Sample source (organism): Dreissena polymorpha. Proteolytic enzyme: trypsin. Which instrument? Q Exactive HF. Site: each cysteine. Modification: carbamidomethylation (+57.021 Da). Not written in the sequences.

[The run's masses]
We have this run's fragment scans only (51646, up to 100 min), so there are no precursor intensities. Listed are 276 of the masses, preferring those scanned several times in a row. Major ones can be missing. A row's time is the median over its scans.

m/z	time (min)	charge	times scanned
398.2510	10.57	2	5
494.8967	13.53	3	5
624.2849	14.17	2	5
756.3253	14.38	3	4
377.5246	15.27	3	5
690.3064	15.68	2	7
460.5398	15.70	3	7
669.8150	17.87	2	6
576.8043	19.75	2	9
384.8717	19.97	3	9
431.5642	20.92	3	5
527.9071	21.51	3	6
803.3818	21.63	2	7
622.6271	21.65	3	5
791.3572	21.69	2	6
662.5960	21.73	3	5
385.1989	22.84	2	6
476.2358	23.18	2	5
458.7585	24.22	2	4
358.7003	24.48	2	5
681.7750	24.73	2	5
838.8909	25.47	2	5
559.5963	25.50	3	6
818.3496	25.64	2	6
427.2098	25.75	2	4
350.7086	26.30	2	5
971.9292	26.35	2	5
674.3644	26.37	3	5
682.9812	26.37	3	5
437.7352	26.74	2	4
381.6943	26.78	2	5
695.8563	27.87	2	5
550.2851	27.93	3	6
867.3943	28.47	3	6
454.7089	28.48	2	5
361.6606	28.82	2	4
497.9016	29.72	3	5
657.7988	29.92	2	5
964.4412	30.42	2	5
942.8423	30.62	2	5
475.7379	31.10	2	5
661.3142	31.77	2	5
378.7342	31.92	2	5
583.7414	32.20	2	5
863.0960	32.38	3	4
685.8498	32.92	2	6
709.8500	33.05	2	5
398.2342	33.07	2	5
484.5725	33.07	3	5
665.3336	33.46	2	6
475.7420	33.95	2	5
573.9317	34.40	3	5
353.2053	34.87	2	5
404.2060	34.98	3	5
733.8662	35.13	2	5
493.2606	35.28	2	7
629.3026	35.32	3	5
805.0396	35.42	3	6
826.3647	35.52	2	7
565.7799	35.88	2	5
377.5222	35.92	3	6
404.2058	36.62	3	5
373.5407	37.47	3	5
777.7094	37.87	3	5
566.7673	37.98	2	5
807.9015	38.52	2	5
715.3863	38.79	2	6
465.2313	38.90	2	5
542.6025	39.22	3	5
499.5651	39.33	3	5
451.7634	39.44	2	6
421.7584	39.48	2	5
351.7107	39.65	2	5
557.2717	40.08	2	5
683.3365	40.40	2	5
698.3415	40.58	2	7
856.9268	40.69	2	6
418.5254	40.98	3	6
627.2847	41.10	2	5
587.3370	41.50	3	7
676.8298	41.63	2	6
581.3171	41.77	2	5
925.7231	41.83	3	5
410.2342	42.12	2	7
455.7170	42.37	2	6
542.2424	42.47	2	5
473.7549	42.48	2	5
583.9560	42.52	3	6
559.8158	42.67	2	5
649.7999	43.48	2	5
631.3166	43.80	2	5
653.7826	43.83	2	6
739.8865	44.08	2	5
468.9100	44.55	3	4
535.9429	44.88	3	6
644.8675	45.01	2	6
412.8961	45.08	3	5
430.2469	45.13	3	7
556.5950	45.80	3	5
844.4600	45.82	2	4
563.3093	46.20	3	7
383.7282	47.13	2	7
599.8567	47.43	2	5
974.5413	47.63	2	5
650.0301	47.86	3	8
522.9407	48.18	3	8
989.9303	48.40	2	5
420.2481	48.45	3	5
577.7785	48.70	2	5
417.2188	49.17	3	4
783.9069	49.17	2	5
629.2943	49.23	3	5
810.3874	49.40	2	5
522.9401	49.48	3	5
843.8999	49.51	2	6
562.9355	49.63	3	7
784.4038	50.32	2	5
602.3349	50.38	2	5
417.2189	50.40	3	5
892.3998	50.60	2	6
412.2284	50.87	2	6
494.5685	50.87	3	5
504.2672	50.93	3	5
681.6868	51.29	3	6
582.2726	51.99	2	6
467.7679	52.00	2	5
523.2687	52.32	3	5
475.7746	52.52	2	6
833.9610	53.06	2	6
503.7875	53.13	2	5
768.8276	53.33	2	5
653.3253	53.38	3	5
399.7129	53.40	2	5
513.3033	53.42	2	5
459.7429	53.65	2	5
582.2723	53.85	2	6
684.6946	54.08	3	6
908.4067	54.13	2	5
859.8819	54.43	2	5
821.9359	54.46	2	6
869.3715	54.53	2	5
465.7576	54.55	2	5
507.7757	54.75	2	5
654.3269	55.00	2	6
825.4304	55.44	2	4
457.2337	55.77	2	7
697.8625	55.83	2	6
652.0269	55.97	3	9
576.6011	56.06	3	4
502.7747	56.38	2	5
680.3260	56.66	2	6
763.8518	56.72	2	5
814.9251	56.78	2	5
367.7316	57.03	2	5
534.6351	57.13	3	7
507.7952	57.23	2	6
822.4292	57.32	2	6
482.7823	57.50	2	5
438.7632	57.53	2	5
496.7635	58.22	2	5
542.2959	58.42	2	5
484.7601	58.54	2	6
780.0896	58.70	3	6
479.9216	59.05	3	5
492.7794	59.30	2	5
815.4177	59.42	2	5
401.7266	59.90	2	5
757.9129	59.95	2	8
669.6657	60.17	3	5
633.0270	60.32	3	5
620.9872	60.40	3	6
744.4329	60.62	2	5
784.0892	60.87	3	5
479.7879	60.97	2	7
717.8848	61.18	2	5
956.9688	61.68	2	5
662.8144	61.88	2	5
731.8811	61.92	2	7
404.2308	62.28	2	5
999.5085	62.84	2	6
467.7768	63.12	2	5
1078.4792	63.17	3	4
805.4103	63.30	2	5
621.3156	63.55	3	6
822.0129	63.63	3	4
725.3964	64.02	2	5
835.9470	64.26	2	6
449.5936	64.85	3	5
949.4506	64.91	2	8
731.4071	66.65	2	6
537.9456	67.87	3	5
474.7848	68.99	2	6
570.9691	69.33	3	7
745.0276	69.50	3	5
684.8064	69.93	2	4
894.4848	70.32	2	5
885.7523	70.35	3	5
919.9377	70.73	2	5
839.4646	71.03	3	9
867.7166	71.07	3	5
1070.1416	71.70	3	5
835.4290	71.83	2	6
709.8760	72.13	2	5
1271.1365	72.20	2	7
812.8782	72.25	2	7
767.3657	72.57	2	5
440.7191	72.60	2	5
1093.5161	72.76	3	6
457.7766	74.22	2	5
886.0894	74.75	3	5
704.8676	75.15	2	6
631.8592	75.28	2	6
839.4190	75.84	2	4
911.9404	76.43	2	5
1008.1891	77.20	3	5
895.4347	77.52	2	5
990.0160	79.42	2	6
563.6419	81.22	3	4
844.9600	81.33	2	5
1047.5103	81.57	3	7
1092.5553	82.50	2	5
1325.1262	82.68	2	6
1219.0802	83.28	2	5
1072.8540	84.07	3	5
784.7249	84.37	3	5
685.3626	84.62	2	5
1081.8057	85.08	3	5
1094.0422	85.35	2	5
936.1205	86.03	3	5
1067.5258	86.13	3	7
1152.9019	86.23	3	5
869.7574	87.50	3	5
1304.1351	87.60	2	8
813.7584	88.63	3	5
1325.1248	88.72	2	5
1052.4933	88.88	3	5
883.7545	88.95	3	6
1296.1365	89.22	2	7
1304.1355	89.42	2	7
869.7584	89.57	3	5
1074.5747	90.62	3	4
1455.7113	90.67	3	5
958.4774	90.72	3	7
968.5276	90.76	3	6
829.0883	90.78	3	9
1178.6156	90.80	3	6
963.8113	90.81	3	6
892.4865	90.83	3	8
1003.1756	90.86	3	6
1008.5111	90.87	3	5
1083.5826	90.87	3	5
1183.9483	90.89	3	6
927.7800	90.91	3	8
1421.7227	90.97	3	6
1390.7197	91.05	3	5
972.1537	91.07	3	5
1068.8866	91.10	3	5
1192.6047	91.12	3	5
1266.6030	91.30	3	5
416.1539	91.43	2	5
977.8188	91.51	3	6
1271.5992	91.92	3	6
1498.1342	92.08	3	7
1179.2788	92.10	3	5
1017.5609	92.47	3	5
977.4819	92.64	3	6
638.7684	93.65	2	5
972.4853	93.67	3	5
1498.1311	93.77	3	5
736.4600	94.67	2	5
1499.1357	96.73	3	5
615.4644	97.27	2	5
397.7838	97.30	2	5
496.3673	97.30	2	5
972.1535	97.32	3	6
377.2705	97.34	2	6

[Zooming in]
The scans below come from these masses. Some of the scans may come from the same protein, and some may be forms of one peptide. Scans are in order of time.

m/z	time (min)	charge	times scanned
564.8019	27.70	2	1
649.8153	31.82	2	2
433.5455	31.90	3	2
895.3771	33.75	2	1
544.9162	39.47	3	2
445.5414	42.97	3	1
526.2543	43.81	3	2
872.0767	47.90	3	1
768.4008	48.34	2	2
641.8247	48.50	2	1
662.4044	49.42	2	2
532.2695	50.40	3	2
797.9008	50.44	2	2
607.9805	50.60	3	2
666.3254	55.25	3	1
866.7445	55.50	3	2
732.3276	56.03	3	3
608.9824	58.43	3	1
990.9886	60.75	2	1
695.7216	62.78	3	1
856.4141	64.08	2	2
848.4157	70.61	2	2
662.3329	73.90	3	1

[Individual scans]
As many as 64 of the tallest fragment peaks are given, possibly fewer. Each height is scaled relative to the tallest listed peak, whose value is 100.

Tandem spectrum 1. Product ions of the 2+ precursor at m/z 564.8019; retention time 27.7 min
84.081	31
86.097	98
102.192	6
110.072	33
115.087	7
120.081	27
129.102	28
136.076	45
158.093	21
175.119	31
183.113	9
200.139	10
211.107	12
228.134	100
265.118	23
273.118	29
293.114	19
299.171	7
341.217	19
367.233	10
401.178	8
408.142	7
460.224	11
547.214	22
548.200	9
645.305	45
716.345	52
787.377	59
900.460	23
Best candidate: LNLAAGQGNNR selected as M+1
Confidence: very strong, 99%
Fragment ions: imm L/I 86.097, y1-NH3 158.093, y1 175.119, a2 200.139, b2-NH3 211.107, b2 228.134, int. NLA 299.171, b3 341.217, y4 460.224, y6 645.305, y7 716.345, y8 787.377, y9 900.460

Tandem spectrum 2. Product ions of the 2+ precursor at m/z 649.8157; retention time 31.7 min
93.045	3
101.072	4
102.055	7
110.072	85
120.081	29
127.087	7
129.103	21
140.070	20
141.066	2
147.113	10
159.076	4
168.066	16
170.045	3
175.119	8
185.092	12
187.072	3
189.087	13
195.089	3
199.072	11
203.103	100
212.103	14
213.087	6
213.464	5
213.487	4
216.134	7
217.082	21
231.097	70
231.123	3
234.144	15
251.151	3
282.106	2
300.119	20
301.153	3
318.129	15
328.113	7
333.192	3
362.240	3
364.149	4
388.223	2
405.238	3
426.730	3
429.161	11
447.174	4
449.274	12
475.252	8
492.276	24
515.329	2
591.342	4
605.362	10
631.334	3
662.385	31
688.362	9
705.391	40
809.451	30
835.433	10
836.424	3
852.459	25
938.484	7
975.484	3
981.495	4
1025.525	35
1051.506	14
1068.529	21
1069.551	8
Best candidate: TESEFGGVSK(carb)SK
Confidence: strong, 85%
Fragment ions: imm E 102.055, imm F 120.081, y1-H2O 129.103, y1 147.113, int. ES-CO 189.087, int. ES-H2O 199.072, a2 203.103, b2-H2O 213.087, y2-H2O 216.134, int. ES 217.082, b2 231.097, y2 234.144, b3-H2O 300.119, b3 318.129, int. SEF 364.149, y3-NH3 388.223, y3 405.238, y8^2 426.730, b4-H2O 429.161, b4 447.174, y4-NH3 475.252, y4 492.276, y5 591.342, y6-NH3 631.334, y7-NH3 688.362, y7 705.391, y8-NH3 835.433, y8 852.459, y9 981.495, y10-NH3 1051.506, y10 1068.529

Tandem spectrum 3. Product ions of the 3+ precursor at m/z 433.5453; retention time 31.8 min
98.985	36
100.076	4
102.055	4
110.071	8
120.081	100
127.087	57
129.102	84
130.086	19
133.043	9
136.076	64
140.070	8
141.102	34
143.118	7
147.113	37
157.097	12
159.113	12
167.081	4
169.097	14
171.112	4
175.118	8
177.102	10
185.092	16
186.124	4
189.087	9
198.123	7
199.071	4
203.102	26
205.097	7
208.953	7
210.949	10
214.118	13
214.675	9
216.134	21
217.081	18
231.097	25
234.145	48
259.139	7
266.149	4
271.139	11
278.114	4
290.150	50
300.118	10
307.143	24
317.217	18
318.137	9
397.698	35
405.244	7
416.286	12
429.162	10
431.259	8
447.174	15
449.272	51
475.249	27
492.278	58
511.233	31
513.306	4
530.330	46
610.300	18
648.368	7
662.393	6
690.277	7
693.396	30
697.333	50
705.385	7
Same neutral mass as scan 2, at another charge and at about the same time. Recurring here: that scan's b2, b4, y1, y2, y3, y4 and y7.
Best candidate: TESEFGGVSK(carb)SK
Confidence: strong, 90%
Fragment ions: imm E 102.055, imm F 120.081, y1-H2O 129.102, y1-NH3 130.086, y1 147.113, a2 203.102, int. GGV 214.118, y2-H2O 216.134, b2 231.097, y2 234.145, b3-H2O 300.118, y3 405.244, b4-H2O 429.162, b4 447.174, y4-NH3 475.249, y4 492.278, y6 648.368, b7-H2O 690.277, y7 705.385

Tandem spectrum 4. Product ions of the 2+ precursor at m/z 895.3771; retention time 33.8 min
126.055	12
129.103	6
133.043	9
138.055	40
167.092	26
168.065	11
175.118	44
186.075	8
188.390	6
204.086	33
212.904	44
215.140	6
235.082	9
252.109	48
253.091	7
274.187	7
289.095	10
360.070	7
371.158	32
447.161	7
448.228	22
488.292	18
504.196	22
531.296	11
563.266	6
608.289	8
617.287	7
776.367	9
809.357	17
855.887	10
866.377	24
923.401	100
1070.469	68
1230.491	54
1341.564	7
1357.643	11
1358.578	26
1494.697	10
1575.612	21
Best candidate: ITGCQCFGGSNSCSVR
Confidence: very strong, 99%
Fragment ions: imm C(cam) 133.043, y1 175.118, b2 215.140, y2 274.187, int. CQ 289.095, y5 608.289, y7 809.357, y8 866.377, y9 923.401, y10 1070.469, y11 1230.491, y14 1575.612

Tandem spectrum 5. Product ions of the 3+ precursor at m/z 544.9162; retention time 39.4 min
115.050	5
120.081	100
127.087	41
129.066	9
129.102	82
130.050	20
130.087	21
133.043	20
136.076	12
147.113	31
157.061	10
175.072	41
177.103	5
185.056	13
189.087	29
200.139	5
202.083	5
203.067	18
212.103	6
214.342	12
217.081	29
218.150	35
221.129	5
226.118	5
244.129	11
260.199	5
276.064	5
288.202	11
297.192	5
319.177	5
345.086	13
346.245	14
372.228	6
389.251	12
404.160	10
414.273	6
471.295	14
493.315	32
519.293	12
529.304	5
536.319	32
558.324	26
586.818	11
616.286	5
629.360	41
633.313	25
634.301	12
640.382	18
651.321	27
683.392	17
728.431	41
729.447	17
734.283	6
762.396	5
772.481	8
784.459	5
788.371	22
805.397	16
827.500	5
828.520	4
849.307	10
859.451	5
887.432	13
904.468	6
Best candidate: DSCDKQDTFFK(carb)AK
Confidence: strong, 90%
Fragment ions: imm F 120.081, y1-H2O 129.102, y1-NH3 130.087, imm C(cam) 133.043, y1 147.113, a2 175.072, b2-H2O 185.056, y2-H2O 200.139, b2 203.067, y2 218.150, b3-H2O 345.086, y3-NH3 372.228, y3 389.251, int. CDK 404.160, y4-NH3 519.293, y4 536.319, y5 683.392, b6 734.283, b7 849.307

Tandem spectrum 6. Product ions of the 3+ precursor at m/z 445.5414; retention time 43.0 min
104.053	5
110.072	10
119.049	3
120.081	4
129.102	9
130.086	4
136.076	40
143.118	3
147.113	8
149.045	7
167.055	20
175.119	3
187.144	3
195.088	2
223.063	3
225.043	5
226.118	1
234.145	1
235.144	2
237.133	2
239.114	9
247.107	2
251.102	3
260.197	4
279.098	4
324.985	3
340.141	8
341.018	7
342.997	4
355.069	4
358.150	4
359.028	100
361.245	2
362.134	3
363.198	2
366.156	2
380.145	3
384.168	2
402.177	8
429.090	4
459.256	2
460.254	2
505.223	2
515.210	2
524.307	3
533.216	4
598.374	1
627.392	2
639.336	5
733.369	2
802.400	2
Best candidate: HTYMYDYTIK
Confidence: very strong, 99%
Fragment ions: imm M 104.053, imm H 110.072, y1-H2O 129.102, y1-NH3 130.086, imm Y 136.076, y1 147.113, b2 239.114, y2 260.197, y3 361.245, int. DYT-H2O 362.134, int. DYT 380.145, b3-H2O 384.168, b3 402.177, a4 505.223, b4-H2O 515.210, y4 524.307, b4 533.216, y5 639.336, y6 802.400

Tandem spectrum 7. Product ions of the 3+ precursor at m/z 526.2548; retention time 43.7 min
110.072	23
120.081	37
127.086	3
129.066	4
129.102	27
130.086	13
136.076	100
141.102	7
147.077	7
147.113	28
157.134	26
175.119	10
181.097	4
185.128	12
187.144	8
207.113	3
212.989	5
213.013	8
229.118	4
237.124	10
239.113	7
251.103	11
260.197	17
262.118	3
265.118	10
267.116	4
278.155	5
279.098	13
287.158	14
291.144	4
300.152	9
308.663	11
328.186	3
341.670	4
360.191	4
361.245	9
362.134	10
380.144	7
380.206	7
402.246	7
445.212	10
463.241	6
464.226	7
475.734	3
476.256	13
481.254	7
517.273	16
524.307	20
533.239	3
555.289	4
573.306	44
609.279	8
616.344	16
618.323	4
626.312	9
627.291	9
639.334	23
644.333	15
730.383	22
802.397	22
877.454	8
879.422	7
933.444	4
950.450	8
Against scan 6, the neutral mass is about 242.14 Da heavier. Shared peaks include scan 6's y1, y2, y3, y4, y5 and y6. Shifted by that mass: scan 6's b2 to 481.254 (b4 here).
Best candidate: AK(carb)HTYMYDYTIK
Confidence: moderate, 75%
Also possible: (carb)-AKHTYMYDYTIK (very weak, 10%)
Fragment ions for the first candidate: imm H 110.072, y1-H2O 129.102, y1-NH3 130.086, imm Y 136.076, y1 147.113, y2 260.197, y3 361.245, int. DYT-H2O 362.134, int. DYT 380.144, b3 380.206, b4-H2O 463.241, b4-NH3 464.226, b4 481.254, y4 524.307, b5-H2O 626.312, b5-NH3 627.291, y5 639.334, y6 802.397, y7 933.444

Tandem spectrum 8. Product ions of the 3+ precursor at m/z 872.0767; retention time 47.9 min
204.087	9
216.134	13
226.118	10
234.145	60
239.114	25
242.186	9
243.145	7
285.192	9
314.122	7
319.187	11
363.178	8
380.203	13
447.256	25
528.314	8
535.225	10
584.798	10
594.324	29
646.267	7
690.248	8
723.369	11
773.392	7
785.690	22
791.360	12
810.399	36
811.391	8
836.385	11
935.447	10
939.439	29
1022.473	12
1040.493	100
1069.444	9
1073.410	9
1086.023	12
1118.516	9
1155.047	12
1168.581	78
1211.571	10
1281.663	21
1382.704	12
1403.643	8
Best candidate: AK(carb)HTYM(ox)YDYTIKTESEFGGVSK
Confidence: weak, 60%
Also possible: (carb)-AKHTYM(ox)YDYTIKTESEFGGVSK (very weak, 30%)
Fragment ions for the first candidate: y2-H2O 216.134, b2-NH3 226.118, y2 234.145, int. HT 239.114, int. IK 242.186, b2 243.145, b3-NH3 363.178, b3 380.203, y5 447.256, b8^2 535.225, y11^2 584.798, y6 594.324, y7 723.369, y14^2 773.392, b6 791.360, y8 810.399, y9 939.439, y10-H2O 1022.473, y10 1040.493, b8 1069.444, y11 1168.581, y12 1281.663, y13 1382.704

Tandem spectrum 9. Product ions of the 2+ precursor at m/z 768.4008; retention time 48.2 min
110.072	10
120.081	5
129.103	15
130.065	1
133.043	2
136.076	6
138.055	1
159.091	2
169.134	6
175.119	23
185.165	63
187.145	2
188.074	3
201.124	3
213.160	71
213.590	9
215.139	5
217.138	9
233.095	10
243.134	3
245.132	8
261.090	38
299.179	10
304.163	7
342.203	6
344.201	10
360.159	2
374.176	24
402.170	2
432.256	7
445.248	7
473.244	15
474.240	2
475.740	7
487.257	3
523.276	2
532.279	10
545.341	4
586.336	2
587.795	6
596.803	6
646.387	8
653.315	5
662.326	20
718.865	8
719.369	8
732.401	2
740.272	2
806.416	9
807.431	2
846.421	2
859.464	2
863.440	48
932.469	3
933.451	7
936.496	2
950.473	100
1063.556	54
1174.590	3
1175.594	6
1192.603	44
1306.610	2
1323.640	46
Best candidate: VLMELSGCTLKER
Confidence: very strong, 99%
Fragment ions: imm C(cam) 133.043, y1 175.119, a2 185.165, int. TL-CO 187.145, int. LS 201.124, b2 213.160, int. TL 215.139, int. LM-CO 217.138, int. ME-CO 233.095, int. EL 243.134, int. LM 245.132, int. ME 261.090, y2 304.163, b3 344.201, int. LME 374.176, y3 432.256, a4 445.248, b4 473.244, y8^2 475.740, int. LMEL 487.257, y9-H2O^2 523.276, y9^2 532.279, y4 545.341, y10-H2O^2 587.795, y10^2 596.803, y5 646.387, y11-H2O^2 653.315, y11^2 662.326, y12^2 718.865, y12^2 M+1 719.369, y6 806.416, y7-NH3 846.421, y7 863.440, y8-H2O 932.469, y8-NH3 933.451, y8 950.473, y9 1063.556, y10-H2O 1174.590, y10 1192.603, y11-NH3 1306.610, y11 1323.640

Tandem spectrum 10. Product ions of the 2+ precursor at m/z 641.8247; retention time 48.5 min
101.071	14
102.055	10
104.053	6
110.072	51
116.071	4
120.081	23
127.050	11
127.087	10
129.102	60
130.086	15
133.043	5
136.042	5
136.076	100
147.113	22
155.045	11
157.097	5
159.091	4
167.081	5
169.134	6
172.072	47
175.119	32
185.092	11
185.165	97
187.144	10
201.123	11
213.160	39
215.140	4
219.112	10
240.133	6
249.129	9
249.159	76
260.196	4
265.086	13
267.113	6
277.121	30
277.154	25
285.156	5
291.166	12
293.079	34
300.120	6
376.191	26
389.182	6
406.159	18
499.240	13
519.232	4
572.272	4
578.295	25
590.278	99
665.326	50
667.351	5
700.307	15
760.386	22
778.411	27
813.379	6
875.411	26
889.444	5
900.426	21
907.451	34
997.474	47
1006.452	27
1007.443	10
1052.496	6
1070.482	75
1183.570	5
Best candidate: VLM(diox)ELSGCTLK
Confidence: strong, 90%
Fragment ions: imm E 102.055, imm M 104.053, y1-H2O 129.102, y1-NH3 130.086, imm C(cam) 133.043, y1 147.113, a2 185.165, b2 213.160, y2 260.196, b3 376.191, y5 578.295, y6 665.326, y7 778.411, y8-H2O 889.444, y8 907.451, y9 1070.482, y10 1183.570

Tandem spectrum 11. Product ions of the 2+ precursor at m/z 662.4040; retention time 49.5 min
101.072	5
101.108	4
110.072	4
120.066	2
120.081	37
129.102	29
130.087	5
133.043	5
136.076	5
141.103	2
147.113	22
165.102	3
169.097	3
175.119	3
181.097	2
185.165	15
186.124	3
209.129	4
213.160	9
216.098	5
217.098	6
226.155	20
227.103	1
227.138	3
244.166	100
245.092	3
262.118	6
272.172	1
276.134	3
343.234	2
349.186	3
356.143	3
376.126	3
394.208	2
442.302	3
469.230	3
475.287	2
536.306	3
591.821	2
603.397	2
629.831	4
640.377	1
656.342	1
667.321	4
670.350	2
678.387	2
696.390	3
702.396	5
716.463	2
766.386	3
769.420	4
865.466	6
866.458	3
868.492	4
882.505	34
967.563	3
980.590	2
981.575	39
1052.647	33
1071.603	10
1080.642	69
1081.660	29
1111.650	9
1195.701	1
Best candidate: IVVELRGDVVPK
Confidence: strong, 90%
Fragment ions: imm K 101.108, y1-H2O 129.102, y1-NH3 130.087, y1 147.113, a2 185.165, b2 213.160, y2-H2O 226.155, y2-NH3 227.138, y2 244.166, y3 343.234, y4 442.302, b8 882.505, b9 981.575, a10 1052.647, b10 1080.642, y10 1111.650

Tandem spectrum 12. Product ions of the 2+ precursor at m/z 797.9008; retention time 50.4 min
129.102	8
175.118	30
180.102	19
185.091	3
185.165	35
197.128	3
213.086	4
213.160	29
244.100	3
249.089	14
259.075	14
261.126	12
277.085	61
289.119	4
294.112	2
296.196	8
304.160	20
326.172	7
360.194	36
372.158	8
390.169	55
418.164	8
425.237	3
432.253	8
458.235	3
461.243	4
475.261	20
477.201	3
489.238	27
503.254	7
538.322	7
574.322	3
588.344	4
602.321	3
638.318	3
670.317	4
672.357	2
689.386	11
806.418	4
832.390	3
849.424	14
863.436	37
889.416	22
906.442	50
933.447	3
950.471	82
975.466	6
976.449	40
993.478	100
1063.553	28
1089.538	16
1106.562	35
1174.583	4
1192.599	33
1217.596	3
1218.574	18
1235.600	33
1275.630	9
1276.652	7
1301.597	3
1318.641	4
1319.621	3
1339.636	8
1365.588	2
Against scan 9, the neutral mass is about 59.00 Da heavier. Shared peaks include scan 9's b2, y1 and y2.
Best candidate: VLM(ox)ELSGCTLK(carb)ER
Confidence: strong, 90%
Fragment ions: y1 175.118, a2 185.165, b2 213.160, int. M(ox)E-CO 249.089, int. M(ox)E-H2O 259.075, int. LM(ox) 261.126, int. M(ox)E 277.085, b3-CH4SO 296.196, y2 304.160, b3 360.194, int. LM(ox)E-H2O 372.158, int. LM(ox)E 390.169, b4-CH4SO 425.237, y3-NH3 458.235, a4 461.243, y3 475.261, int. M(ox)ELS 477.201, b4 489.238, int. LM(ox)EL 503.254, b5-CH4SO 538.322, a5 574.322, y4 588.344, b5 602.321, y5-NH3 672.357, y5 689.386, y6-NH3 832.390, y6 849.424, y7-NH3 889.416, y7 906.442, y8-H2O 975.466, y8-NH3 976.449, y8 993.478, y9-NH3 1089.538, y9 1106.562, y10-H2O 1217.596, y10-NH3 1218.574, y10 1235.600, y11-CH4SO 1318.641

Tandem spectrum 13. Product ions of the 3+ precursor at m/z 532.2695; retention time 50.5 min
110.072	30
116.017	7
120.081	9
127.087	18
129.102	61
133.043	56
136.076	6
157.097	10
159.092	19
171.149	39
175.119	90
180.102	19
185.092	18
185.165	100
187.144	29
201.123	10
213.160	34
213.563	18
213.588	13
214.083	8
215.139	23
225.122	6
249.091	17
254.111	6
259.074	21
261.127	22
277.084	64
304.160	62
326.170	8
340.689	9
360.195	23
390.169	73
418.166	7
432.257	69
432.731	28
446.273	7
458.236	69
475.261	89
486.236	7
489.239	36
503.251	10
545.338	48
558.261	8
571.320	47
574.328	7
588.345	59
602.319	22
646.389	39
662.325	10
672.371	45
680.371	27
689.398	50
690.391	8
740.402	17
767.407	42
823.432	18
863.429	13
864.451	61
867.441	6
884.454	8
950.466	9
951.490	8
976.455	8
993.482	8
The same neutral mass as scan 12, in a different charge state and at about the same time. Recurring here: that scan's b4, b5, y1, y2, y3, y4, y5 and y8.
Best candidate: VLM(ox)ELSGCTLK(carb)ER
Confidence: strong, 90%
Fragment ions: imm C(cam) 133.043, y1 175.119, a2 185.165, int. TL-CO 187.144, int. LS 201.123, b2 213.160, int. TL 215.139, int. M(ox)E-CO 249.091, int. M(ox)E-H2O 259.074, int. LM(ox) 261.127, int. M(ox)E 277.084, y2 304.160, b3 360.195, int. LM(ox)E 390.169, y3-NH3 458.236, y3 475.261, b4 489.239, int. LM(ox)EL 503.251, y4-NH3 571.320, a5 574.328, y4 588.345, b5 602.319, y5-NH3 672.371, y5 689.398, y8-NH3 976.455, y8 993.482

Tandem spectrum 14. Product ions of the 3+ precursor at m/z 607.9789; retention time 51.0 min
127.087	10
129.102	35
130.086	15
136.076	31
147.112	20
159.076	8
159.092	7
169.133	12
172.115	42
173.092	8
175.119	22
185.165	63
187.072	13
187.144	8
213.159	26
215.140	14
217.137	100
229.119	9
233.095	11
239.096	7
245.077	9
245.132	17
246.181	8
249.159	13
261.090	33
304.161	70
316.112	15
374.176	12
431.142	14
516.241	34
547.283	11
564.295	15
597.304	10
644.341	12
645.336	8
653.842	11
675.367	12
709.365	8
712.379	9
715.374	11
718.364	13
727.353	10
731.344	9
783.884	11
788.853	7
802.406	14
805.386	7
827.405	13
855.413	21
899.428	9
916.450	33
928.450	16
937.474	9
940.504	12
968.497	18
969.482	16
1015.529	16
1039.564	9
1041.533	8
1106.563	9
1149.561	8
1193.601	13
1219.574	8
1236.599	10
Best candidate: not identified

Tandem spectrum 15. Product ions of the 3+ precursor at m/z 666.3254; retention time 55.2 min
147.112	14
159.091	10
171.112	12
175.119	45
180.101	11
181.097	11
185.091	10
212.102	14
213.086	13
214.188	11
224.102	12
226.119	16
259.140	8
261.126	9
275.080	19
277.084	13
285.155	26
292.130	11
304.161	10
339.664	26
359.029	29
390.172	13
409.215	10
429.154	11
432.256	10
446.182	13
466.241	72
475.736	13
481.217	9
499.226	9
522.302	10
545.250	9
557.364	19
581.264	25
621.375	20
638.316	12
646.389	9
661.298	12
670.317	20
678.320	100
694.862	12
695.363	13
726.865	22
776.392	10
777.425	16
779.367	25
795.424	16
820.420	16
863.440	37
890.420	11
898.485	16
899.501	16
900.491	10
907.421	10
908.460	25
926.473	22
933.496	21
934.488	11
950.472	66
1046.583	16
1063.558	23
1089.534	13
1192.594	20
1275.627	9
Relative to scan 9, this peptide measures about 461.17 Da heavier. The peaks in common include scan 9's y2, y3, y5, y7, y8, y8^2, y9 and y10.
Best candidate: NCK(carb)VLM(ox)ELSGCTLKER
Confidence: strong, 90%
Fragment ions: y1 175.119, b2 275.080, y2 304.161, int. LM(ox)E 390.172, b3-NH3 429.154, y3 432.256, b3 446.182, y8^2 475.736, b4 545.250, y11-CH4SO^2 638.316, y5 646.389, y11^2 670.317, y12-CH4SO^2 694.862, y12-CH4SO^2 M+1 695.363, y12^2 726.865, y13^2 776.392, y7 863.440, y8 950.472, y9 1063.558, y10 1192.594, y11-CH4SO 1275.627

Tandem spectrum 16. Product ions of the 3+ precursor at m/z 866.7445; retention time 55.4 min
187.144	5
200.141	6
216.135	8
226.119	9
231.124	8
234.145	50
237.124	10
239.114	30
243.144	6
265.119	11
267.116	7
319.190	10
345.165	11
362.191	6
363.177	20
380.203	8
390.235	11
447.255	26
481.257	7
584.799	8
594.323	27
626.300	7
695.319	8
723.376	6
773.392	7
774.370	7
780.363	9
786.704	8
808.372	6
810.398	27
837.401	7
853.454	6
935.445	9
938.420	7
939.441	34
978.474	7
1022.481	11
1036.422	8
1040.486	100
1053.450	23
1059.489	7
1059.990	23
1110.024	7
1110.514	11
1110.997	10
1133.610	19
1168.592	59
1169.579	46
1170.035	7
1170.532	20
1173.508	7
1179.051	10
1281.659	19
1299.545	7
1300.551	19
Best candidate: AK(carb)HTYMYDYTIKTESEFGGVSK
Confidence: moderate, 75%
Also possible: (carb)-AKHTYMYDYTIKTESEFGGVSK (very weak, 15%)
Fragment ions for the first candidate: y2-H2O 216.135, b2-NH3 226.119, y2 234.145, int. TY-CO 237.124, int. HT 239.114, b2 243.144, int. TY 265.119, y7^2 362.191, b3-NH3 363.177, b3 380.203, y4 390.235, y5 447.255, b4 481.257, y11^2 584.799, y6 594.323, b5-H2O 626.300, y7 723.376, y14^2 773.392, y8 810.398, b7 938.420, y9 939.441, y10-H2O 1022.481, b8-NH3 1036.422, y10 1040.486, b8 1053.450, y18^2 1059.489, y19^2 1110.024, y11 1168.592, y20-NH3^2 1170.035, y12 1281.659, b10-H2O 1299.545, b10-NH3 1300.551

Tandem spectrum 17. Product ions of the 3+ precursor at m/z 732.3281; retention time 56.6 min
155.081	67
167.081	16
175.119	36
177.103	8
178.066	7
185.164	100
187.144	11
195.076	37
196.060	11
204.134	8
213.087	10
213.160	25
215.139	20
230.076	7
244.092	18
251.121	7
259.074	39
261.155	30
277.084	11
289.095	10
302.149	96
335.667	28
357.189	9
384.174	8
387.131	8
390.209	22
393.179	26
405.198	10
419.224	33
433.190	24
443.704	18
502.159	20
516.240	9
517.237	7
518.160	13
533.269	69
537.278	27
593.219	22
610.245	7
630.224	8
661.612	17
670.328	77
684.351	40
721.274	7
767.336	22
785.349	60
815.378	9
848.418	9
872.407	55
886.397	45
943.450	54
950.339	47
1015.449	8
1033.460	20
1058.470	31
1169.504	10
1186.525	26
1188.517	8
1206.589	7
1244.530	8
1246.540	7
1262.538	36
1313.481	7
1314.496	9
Best candidate: VIPGFMCQGGDFTN(deam)HNGTGGK
Confidence: very strong, 99%
Fragment ions: int. PG 155.081, a2 185.164, y2 204.134, b2 213.160, int. GGD 230.076, y3 261.155, int. CQ 289.095, int. PGF 302.149, y7^2 335.667, y8-H2O^2 384.174, y8^2 393.179, y5 419.224, int. PGFM 433.190, y9^2 443.704, y6-NH3 516.240, y10^2 517.237, y6 533.269, int. PGFMC 593.219, y19^3 661.612, y7 670.328, int. PGFMCQ 721.274, y8-H2O 767.336, y8 785.349, y9 886.397, y10-H2O 1015.449, y10 1033.460, y13-H2O 1244.530, y13 1262.538

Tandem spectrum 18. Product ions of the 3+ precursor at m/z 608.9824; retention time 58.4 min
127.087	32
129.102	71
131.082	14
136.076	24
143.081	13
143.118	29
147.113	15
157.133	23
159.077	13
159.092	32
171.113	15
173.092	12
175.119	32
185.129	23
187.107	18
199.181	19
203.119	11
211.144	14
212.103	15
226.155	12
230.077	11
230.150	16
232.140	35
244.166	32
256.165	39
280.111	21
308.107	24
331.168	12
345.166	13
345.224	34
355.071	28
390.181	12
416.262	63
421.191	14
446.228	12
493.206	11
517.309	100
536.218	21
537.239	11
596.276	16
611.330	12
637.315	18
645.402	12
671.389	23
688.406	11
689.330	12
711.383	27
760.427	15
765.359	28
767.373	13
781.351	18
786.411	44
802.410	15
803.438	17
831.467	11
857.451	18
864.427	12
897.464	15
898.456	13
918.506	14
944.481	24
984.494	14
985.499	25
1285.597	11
Best candidate: TKCFLDVSADK(carb)TALGR
Confidence: strong, 85%
Fragment ions: y1 175.119, b2 230.150, y2 232.140, y3 345.224, b3 390.181, y4 416.262, int. CFL 421.191, y5 517.309, int. CFLD 536.218, y6-NH3 671.389, y6 688.406, b6 765.359, y7-NH3 786.411, y7 803.438, y8-NH3 857.451, b7 864.427, y9-NH3 944.481

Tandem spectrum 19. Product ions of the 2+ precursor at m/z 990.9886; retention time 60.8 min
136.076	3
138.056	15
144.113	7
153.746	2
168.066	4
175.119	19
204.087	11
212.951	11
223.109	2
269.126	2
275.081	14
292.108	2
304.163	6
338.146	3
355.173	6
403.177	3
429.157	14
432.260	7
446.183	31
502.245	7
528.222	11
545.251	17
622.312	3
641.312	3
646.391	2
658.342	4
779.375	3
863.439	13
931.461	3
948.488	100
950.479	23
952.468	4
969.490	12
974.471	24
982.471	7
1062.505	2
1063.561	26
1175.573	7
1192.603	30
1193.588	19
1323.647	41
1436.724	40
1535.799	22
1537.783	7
Against scan 15, the neutral mass is about 15.99 Da lighter. Shared peaks include that scan's y1, y2, y3, y5, y7, y8, y9 and y10.
Best candidate: NCK(carb)VLMELSGCTLKER
Confidence: strong, 90%
Fragment ions: y1 175.119, b2 275.081, y2 304.163, b3-NH3 429.157, y3 432.260, b3 446.183, b4-NH3 528.222, b4 545.251, b5-NH3 641.312, y5 646.391, b5 658.342, y7 863.439, y8 950.479, prec-NH3^2 982.471, y9 1063.561, b10 1175.573, y10 1192.603, y11 1323.647, y12 1436.724, y13 1535.799

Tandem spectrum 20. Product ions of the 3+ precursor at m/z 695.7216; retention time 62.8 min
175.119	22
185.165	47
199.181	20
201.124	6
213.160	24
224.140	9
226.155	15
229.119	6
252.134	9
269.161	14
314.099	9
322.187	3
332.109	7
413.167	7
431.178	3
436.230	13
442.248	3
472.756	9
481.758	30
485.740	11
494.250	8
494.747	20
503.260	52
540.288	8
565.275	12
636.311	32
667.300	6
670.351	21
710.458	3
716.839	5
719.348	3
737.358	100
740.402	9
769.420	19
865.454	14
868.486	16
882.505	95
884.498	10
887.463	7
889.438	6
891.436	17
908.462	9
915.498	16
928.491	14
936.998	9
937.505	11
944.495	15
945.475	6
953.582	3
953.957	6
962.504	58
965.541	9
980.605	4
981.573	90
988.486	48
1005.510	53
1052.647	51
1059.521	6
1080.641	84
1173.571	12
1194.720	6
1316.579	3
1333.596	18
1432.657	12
Compared with scan 11, this peptide measures about 761.35 Da heavier. Recurring here: that scan's b2, b8, b9 and b10. Moved by the same mass: that scan's y1 to 908.462 (y7 here), y2 to 1005.510 (y8 here).
Best candidate: IVVELRGDVVPK(carb)TAENFR
Confidence: strong, 90%
Fragment ions: y1 175.119, a2 185.165, int. VE-CO 201.124, b2 213.160, int. VE 229.119, int. PK(carb) 269.161, y2 322.187, y3 436.230, y8-H2O^2 494.250, y8-NH3^2 494.747, y8^2 503.260, y4 565.275, y5 636.311, b6 710.458, y6-H2O 719.348, y6 737.358, b8 882.505, y15^2 887.463, y7-NH3 891.436, y7 908.462, y16-NH3^2 928.491, y16^2 936.998, y16^2 M+1 937.505, a9 953.582, b9 981.573, y8-NH3 988.486, y8 1005.510, a10 1052.647, b10 1080.641

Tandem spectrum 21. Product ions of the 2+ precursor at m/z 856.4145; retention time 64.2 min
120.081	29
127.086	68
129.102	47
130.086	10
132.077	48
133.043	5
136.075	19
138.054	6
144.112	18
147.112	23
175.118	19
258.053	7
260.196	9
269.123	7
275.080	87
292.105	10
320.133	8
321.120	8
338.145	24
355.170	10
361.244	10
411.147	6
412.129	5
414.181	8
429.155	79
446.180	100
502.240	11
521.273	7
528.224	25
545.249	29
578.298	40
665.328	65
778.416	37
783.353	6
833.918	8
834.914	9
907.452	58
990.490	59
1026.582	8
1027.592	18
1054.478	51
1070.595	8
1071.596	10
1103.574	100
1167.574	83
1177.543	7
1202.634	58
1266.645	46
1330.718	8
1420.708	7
Relative to scan 15, this peptide measures about 285.14 Da lighter. Recurring here: that scan's b2, b3 and b4. Shifted by that mass: that scan's y3 to 147.112 (y1 here), y5 to 361.244 (y3 here), y7 to 578.298 (y5 here), y8 to 665.328 (y6 here), y9 to 778.416 (y7 here).
Best candidate: NCK(carb)VLM(ox)ELSGCTLK
Confidence: strong, 90%
Fragment ions: y1-H2O 129.102, y1-NH3 130.086, imm C(cam) 133.043, y1 147.112, b2-NH3 258.053, y2 260.196, b2 275.080, y3 361.244, b3-NH3 429.155, b3 446.180, y4 521.273, b4-NH3 528.224, b4 545.249, y5 578.298, y6 665.328, y7 778.416, b13^2 783.353, y8 907.452, y9-CH4SO 990.490, y9 1054.478, y10-CH4SO 1103.574, y10 1167.574, y11-CH4SO 1202.634, y11 1266.645, y12-NH3 1420.708

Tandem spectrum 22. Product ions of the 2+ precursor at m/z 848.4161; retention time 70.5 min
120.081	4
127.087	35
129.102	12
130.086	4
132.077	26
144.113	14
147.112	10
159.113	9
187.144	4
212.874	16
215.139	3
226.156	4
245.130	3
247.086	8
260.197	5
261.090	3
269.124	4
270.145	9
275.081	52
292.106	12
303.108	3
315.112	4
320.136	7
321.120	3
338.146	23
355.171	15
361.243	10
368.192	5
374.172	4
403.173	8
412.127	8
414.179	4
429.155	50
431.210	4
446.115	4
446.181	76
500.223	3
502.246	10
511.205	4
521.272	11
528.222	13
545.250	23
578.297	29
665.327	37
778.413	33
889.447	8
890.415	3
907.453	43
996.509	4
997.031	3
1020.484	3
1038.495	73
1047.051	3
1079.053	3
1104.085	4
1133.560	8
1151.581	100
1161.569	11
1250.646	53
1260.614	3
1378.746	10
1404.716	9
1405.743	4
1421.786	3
Compared with scan 21, this peptide measures about 16.00 Da lighter. The peaks in common include that scan's y1, y2, y3, y4, y5, y6, y7 and y8. Shifted by that mass: that scan's y9 to 1038.495, y10 to 1151.581, y11 to 1250.646.
Best candidate: NCK(carb)VLMELSGCTLK
Confidence: strong, 90%
Fragment ions: y1-H2O 129.102, y1-NH3 130.086, y1 147.112, int. TL-CO 187.144, int. TL 215.139, int. LM 245.130, a2 247.086, y2 260.197, int. ME 261.090, b2 275.081, y3 361.243, int. LME 374.172, b3-NH3 429.155, b3 446.181, y4 521.272, b4-NH3 528.222, b4 545.250, y5 578.297, y6 665.327, y7 778.413, y8-H2O 889.447, y8 907.453, y9-H2O 1020.484, y9 1038.495, y10-H2O 1133.560, y10 1151.581, y11 1250.646, y12-NH3 1404.716

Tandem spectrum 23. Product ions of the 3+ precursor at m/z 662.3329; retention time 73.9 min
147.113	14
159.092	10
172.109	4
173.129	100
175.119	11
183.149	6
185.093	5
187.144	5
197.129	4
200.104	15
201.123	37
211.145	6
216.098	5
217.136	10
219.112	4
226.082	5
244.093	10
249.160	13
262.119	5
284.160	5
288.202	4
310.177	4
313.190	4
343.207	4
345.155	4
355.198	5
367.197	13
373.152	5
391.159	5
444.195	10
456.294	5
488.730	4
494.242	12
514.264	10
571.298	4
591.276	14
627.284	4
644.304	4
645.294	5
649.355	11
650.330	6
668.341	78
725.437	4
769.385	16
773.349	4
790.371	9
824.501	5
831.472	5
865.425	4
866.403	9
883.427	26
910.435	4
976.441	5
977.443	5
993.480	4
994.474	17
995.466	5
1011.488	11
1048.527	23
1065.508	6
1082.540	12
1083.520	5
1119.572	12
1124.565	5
Best candidate: TVENFAQLAQNTPGFGYK
Confidence: very strong, 99%
Fragment ions: y1 147.113, int. AQ-CO 172.109, a2 173.129, int. AQ 200.104, b2 201.123, int. NT 216.098, int. FA 219.112, int. EN-H2O 226.082, int. EN 244.093, int. NF 262.119, y2 310.177, y3 367.197, int. ENF-H2O 373.152, int. ENF 391.159, y4 514.264, b5 591.276, b6-H2O 644.304, b6-NH3 645.294, y6 668.341, y7 769.385, b7-NH3 773.349, b7 790.371, y8-H2O 865.425, y8-NH3 866.403, y8 883.427, y9-H2O 993.480, y9 1011.488, y10-NH3 1065.508

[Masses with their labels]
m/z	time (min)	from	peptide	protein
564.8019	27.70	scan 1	LNLAAGQGNNR selected as M+1	a variant or close relative of Ig-like domain-containing protein (A0A9D3Z289)
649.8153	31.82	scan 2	TESEFGGVSK(carb)SK	Vitellogenin domain-containing protein (A0A9D4BFA6)
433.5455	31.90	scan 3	TESEFGGVSK(carb)SK	Vitellogenin domain-containing protein (A0A9D4BFA6)
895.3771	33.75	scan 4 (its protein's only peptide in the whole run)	ITGCQCFGGSNSCSVR	Uncharacterized protein (A0A9D3YG58) (rests on one peptide)
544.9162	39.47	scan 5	DSCDKQDTFFK(carb)AK	Vitellogenin domain-containing protein (A0A9D4BFA6)
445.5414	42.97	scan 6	HTYMYDYTIK	Vitellogenin domain-containing protein (A0A9D4BFA6)
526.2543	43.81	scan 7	AK(carb)HTYMYDYTIK (site uncertain)	Vitellogenin domain-containing protein (A0A9D4BFA6)
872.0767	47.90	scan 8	AK(carb)HTYM(ox)YDYTIKTESEFGGVSK (site uncertain)	Vitellogenin domain-containing protein (A0A9D4BFA6)
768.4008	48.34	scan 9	VLMELSGCTLKER	Vitellogenin domain-containing protein (A0A9D4BFA6)
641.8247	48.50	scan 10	VLM(diox)ELSGCTLK	Vitellogenin domain-containing protein (A0A9D4BFA6)
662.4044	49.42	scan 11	IVVELRGDVVPK	Peptidyl-prolyl cis-trans isomerase (A0A9D4RLG6)
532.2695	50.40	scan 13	VLM(ox)ELSGCTLK(carb)ER	Vitellogenin domain-containing protein (A0A9D4BFA6)
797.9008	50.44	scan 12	VLM(ox)ELSGCTLK(carb)ER	Vitellogenin domain-containing protein (A0A9D4BFA6)
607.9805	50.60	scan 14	unlabelled	-
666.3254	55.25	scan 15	NCK(carb)VLM(ox)ELSGCTLKER	Vitellogenin domain-containing protein (A0A9D4BFA6)
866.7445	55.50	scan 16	AK(carb)HTYMYDYTIKTESEFGGVSK (site uncertain)	Vitellogenin domain-containing protein (A0A9D4BFA6)
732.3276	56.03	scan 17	VIPGFMCQGGDFTN(deam)HNGTGGK	Peptidyl-prolyl cis-trans isomerase (A0A9D4RLG6)
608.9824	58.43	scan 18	TKCFLDVSADK(carb)TALGR	Peptidyl-prolyl cis-trans isomerase (A0A9D4RLG6)
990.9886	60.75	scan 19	NCK(carb)VLMELSGCTLKER	Vitellogenin domain-containing protein (A0A9D4BFA6)
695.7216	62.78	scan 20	IVVELRGDVVPK(carb)TAENFR	Peptidyl-prolyl cis-trans isomerase (A0A9D4RLG6)
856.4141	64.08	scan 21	NCK(carb)VLM(ox)ELSGCTLK	Vitellogenin domain-containing protein (A0A9D4BFA6)
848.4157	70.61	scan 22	NCK(carb)VLMELSGCTLK	Vitellogenin domain-containing protein (A0A9D4BFA6)
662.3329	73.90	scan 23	TVENFAQLAQNTPGFGYK	Peptidyl-prolyl cis-trans isomerase (A0A9D4E601)

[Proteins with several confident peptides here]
- Scans 2, 3, 5, 6, 7, 8, 9, 10, 12, 13, 15, 16, 19, 21 and 22: 9 peptides of Vitellogenin domain-containing protein (DPMN_192633, A0A9D4BFA6). These scans cover residues 36-70 and 86-101 of its 1555 residues.
- Scans 11, 17, 18 and 20: 4 peptides of Peptidyl-prolyl cis-trans isomerase (DPMN_034982, A0A9D4RLG6). These scans cover residues 4-37 and 56-76 of its 164 residues.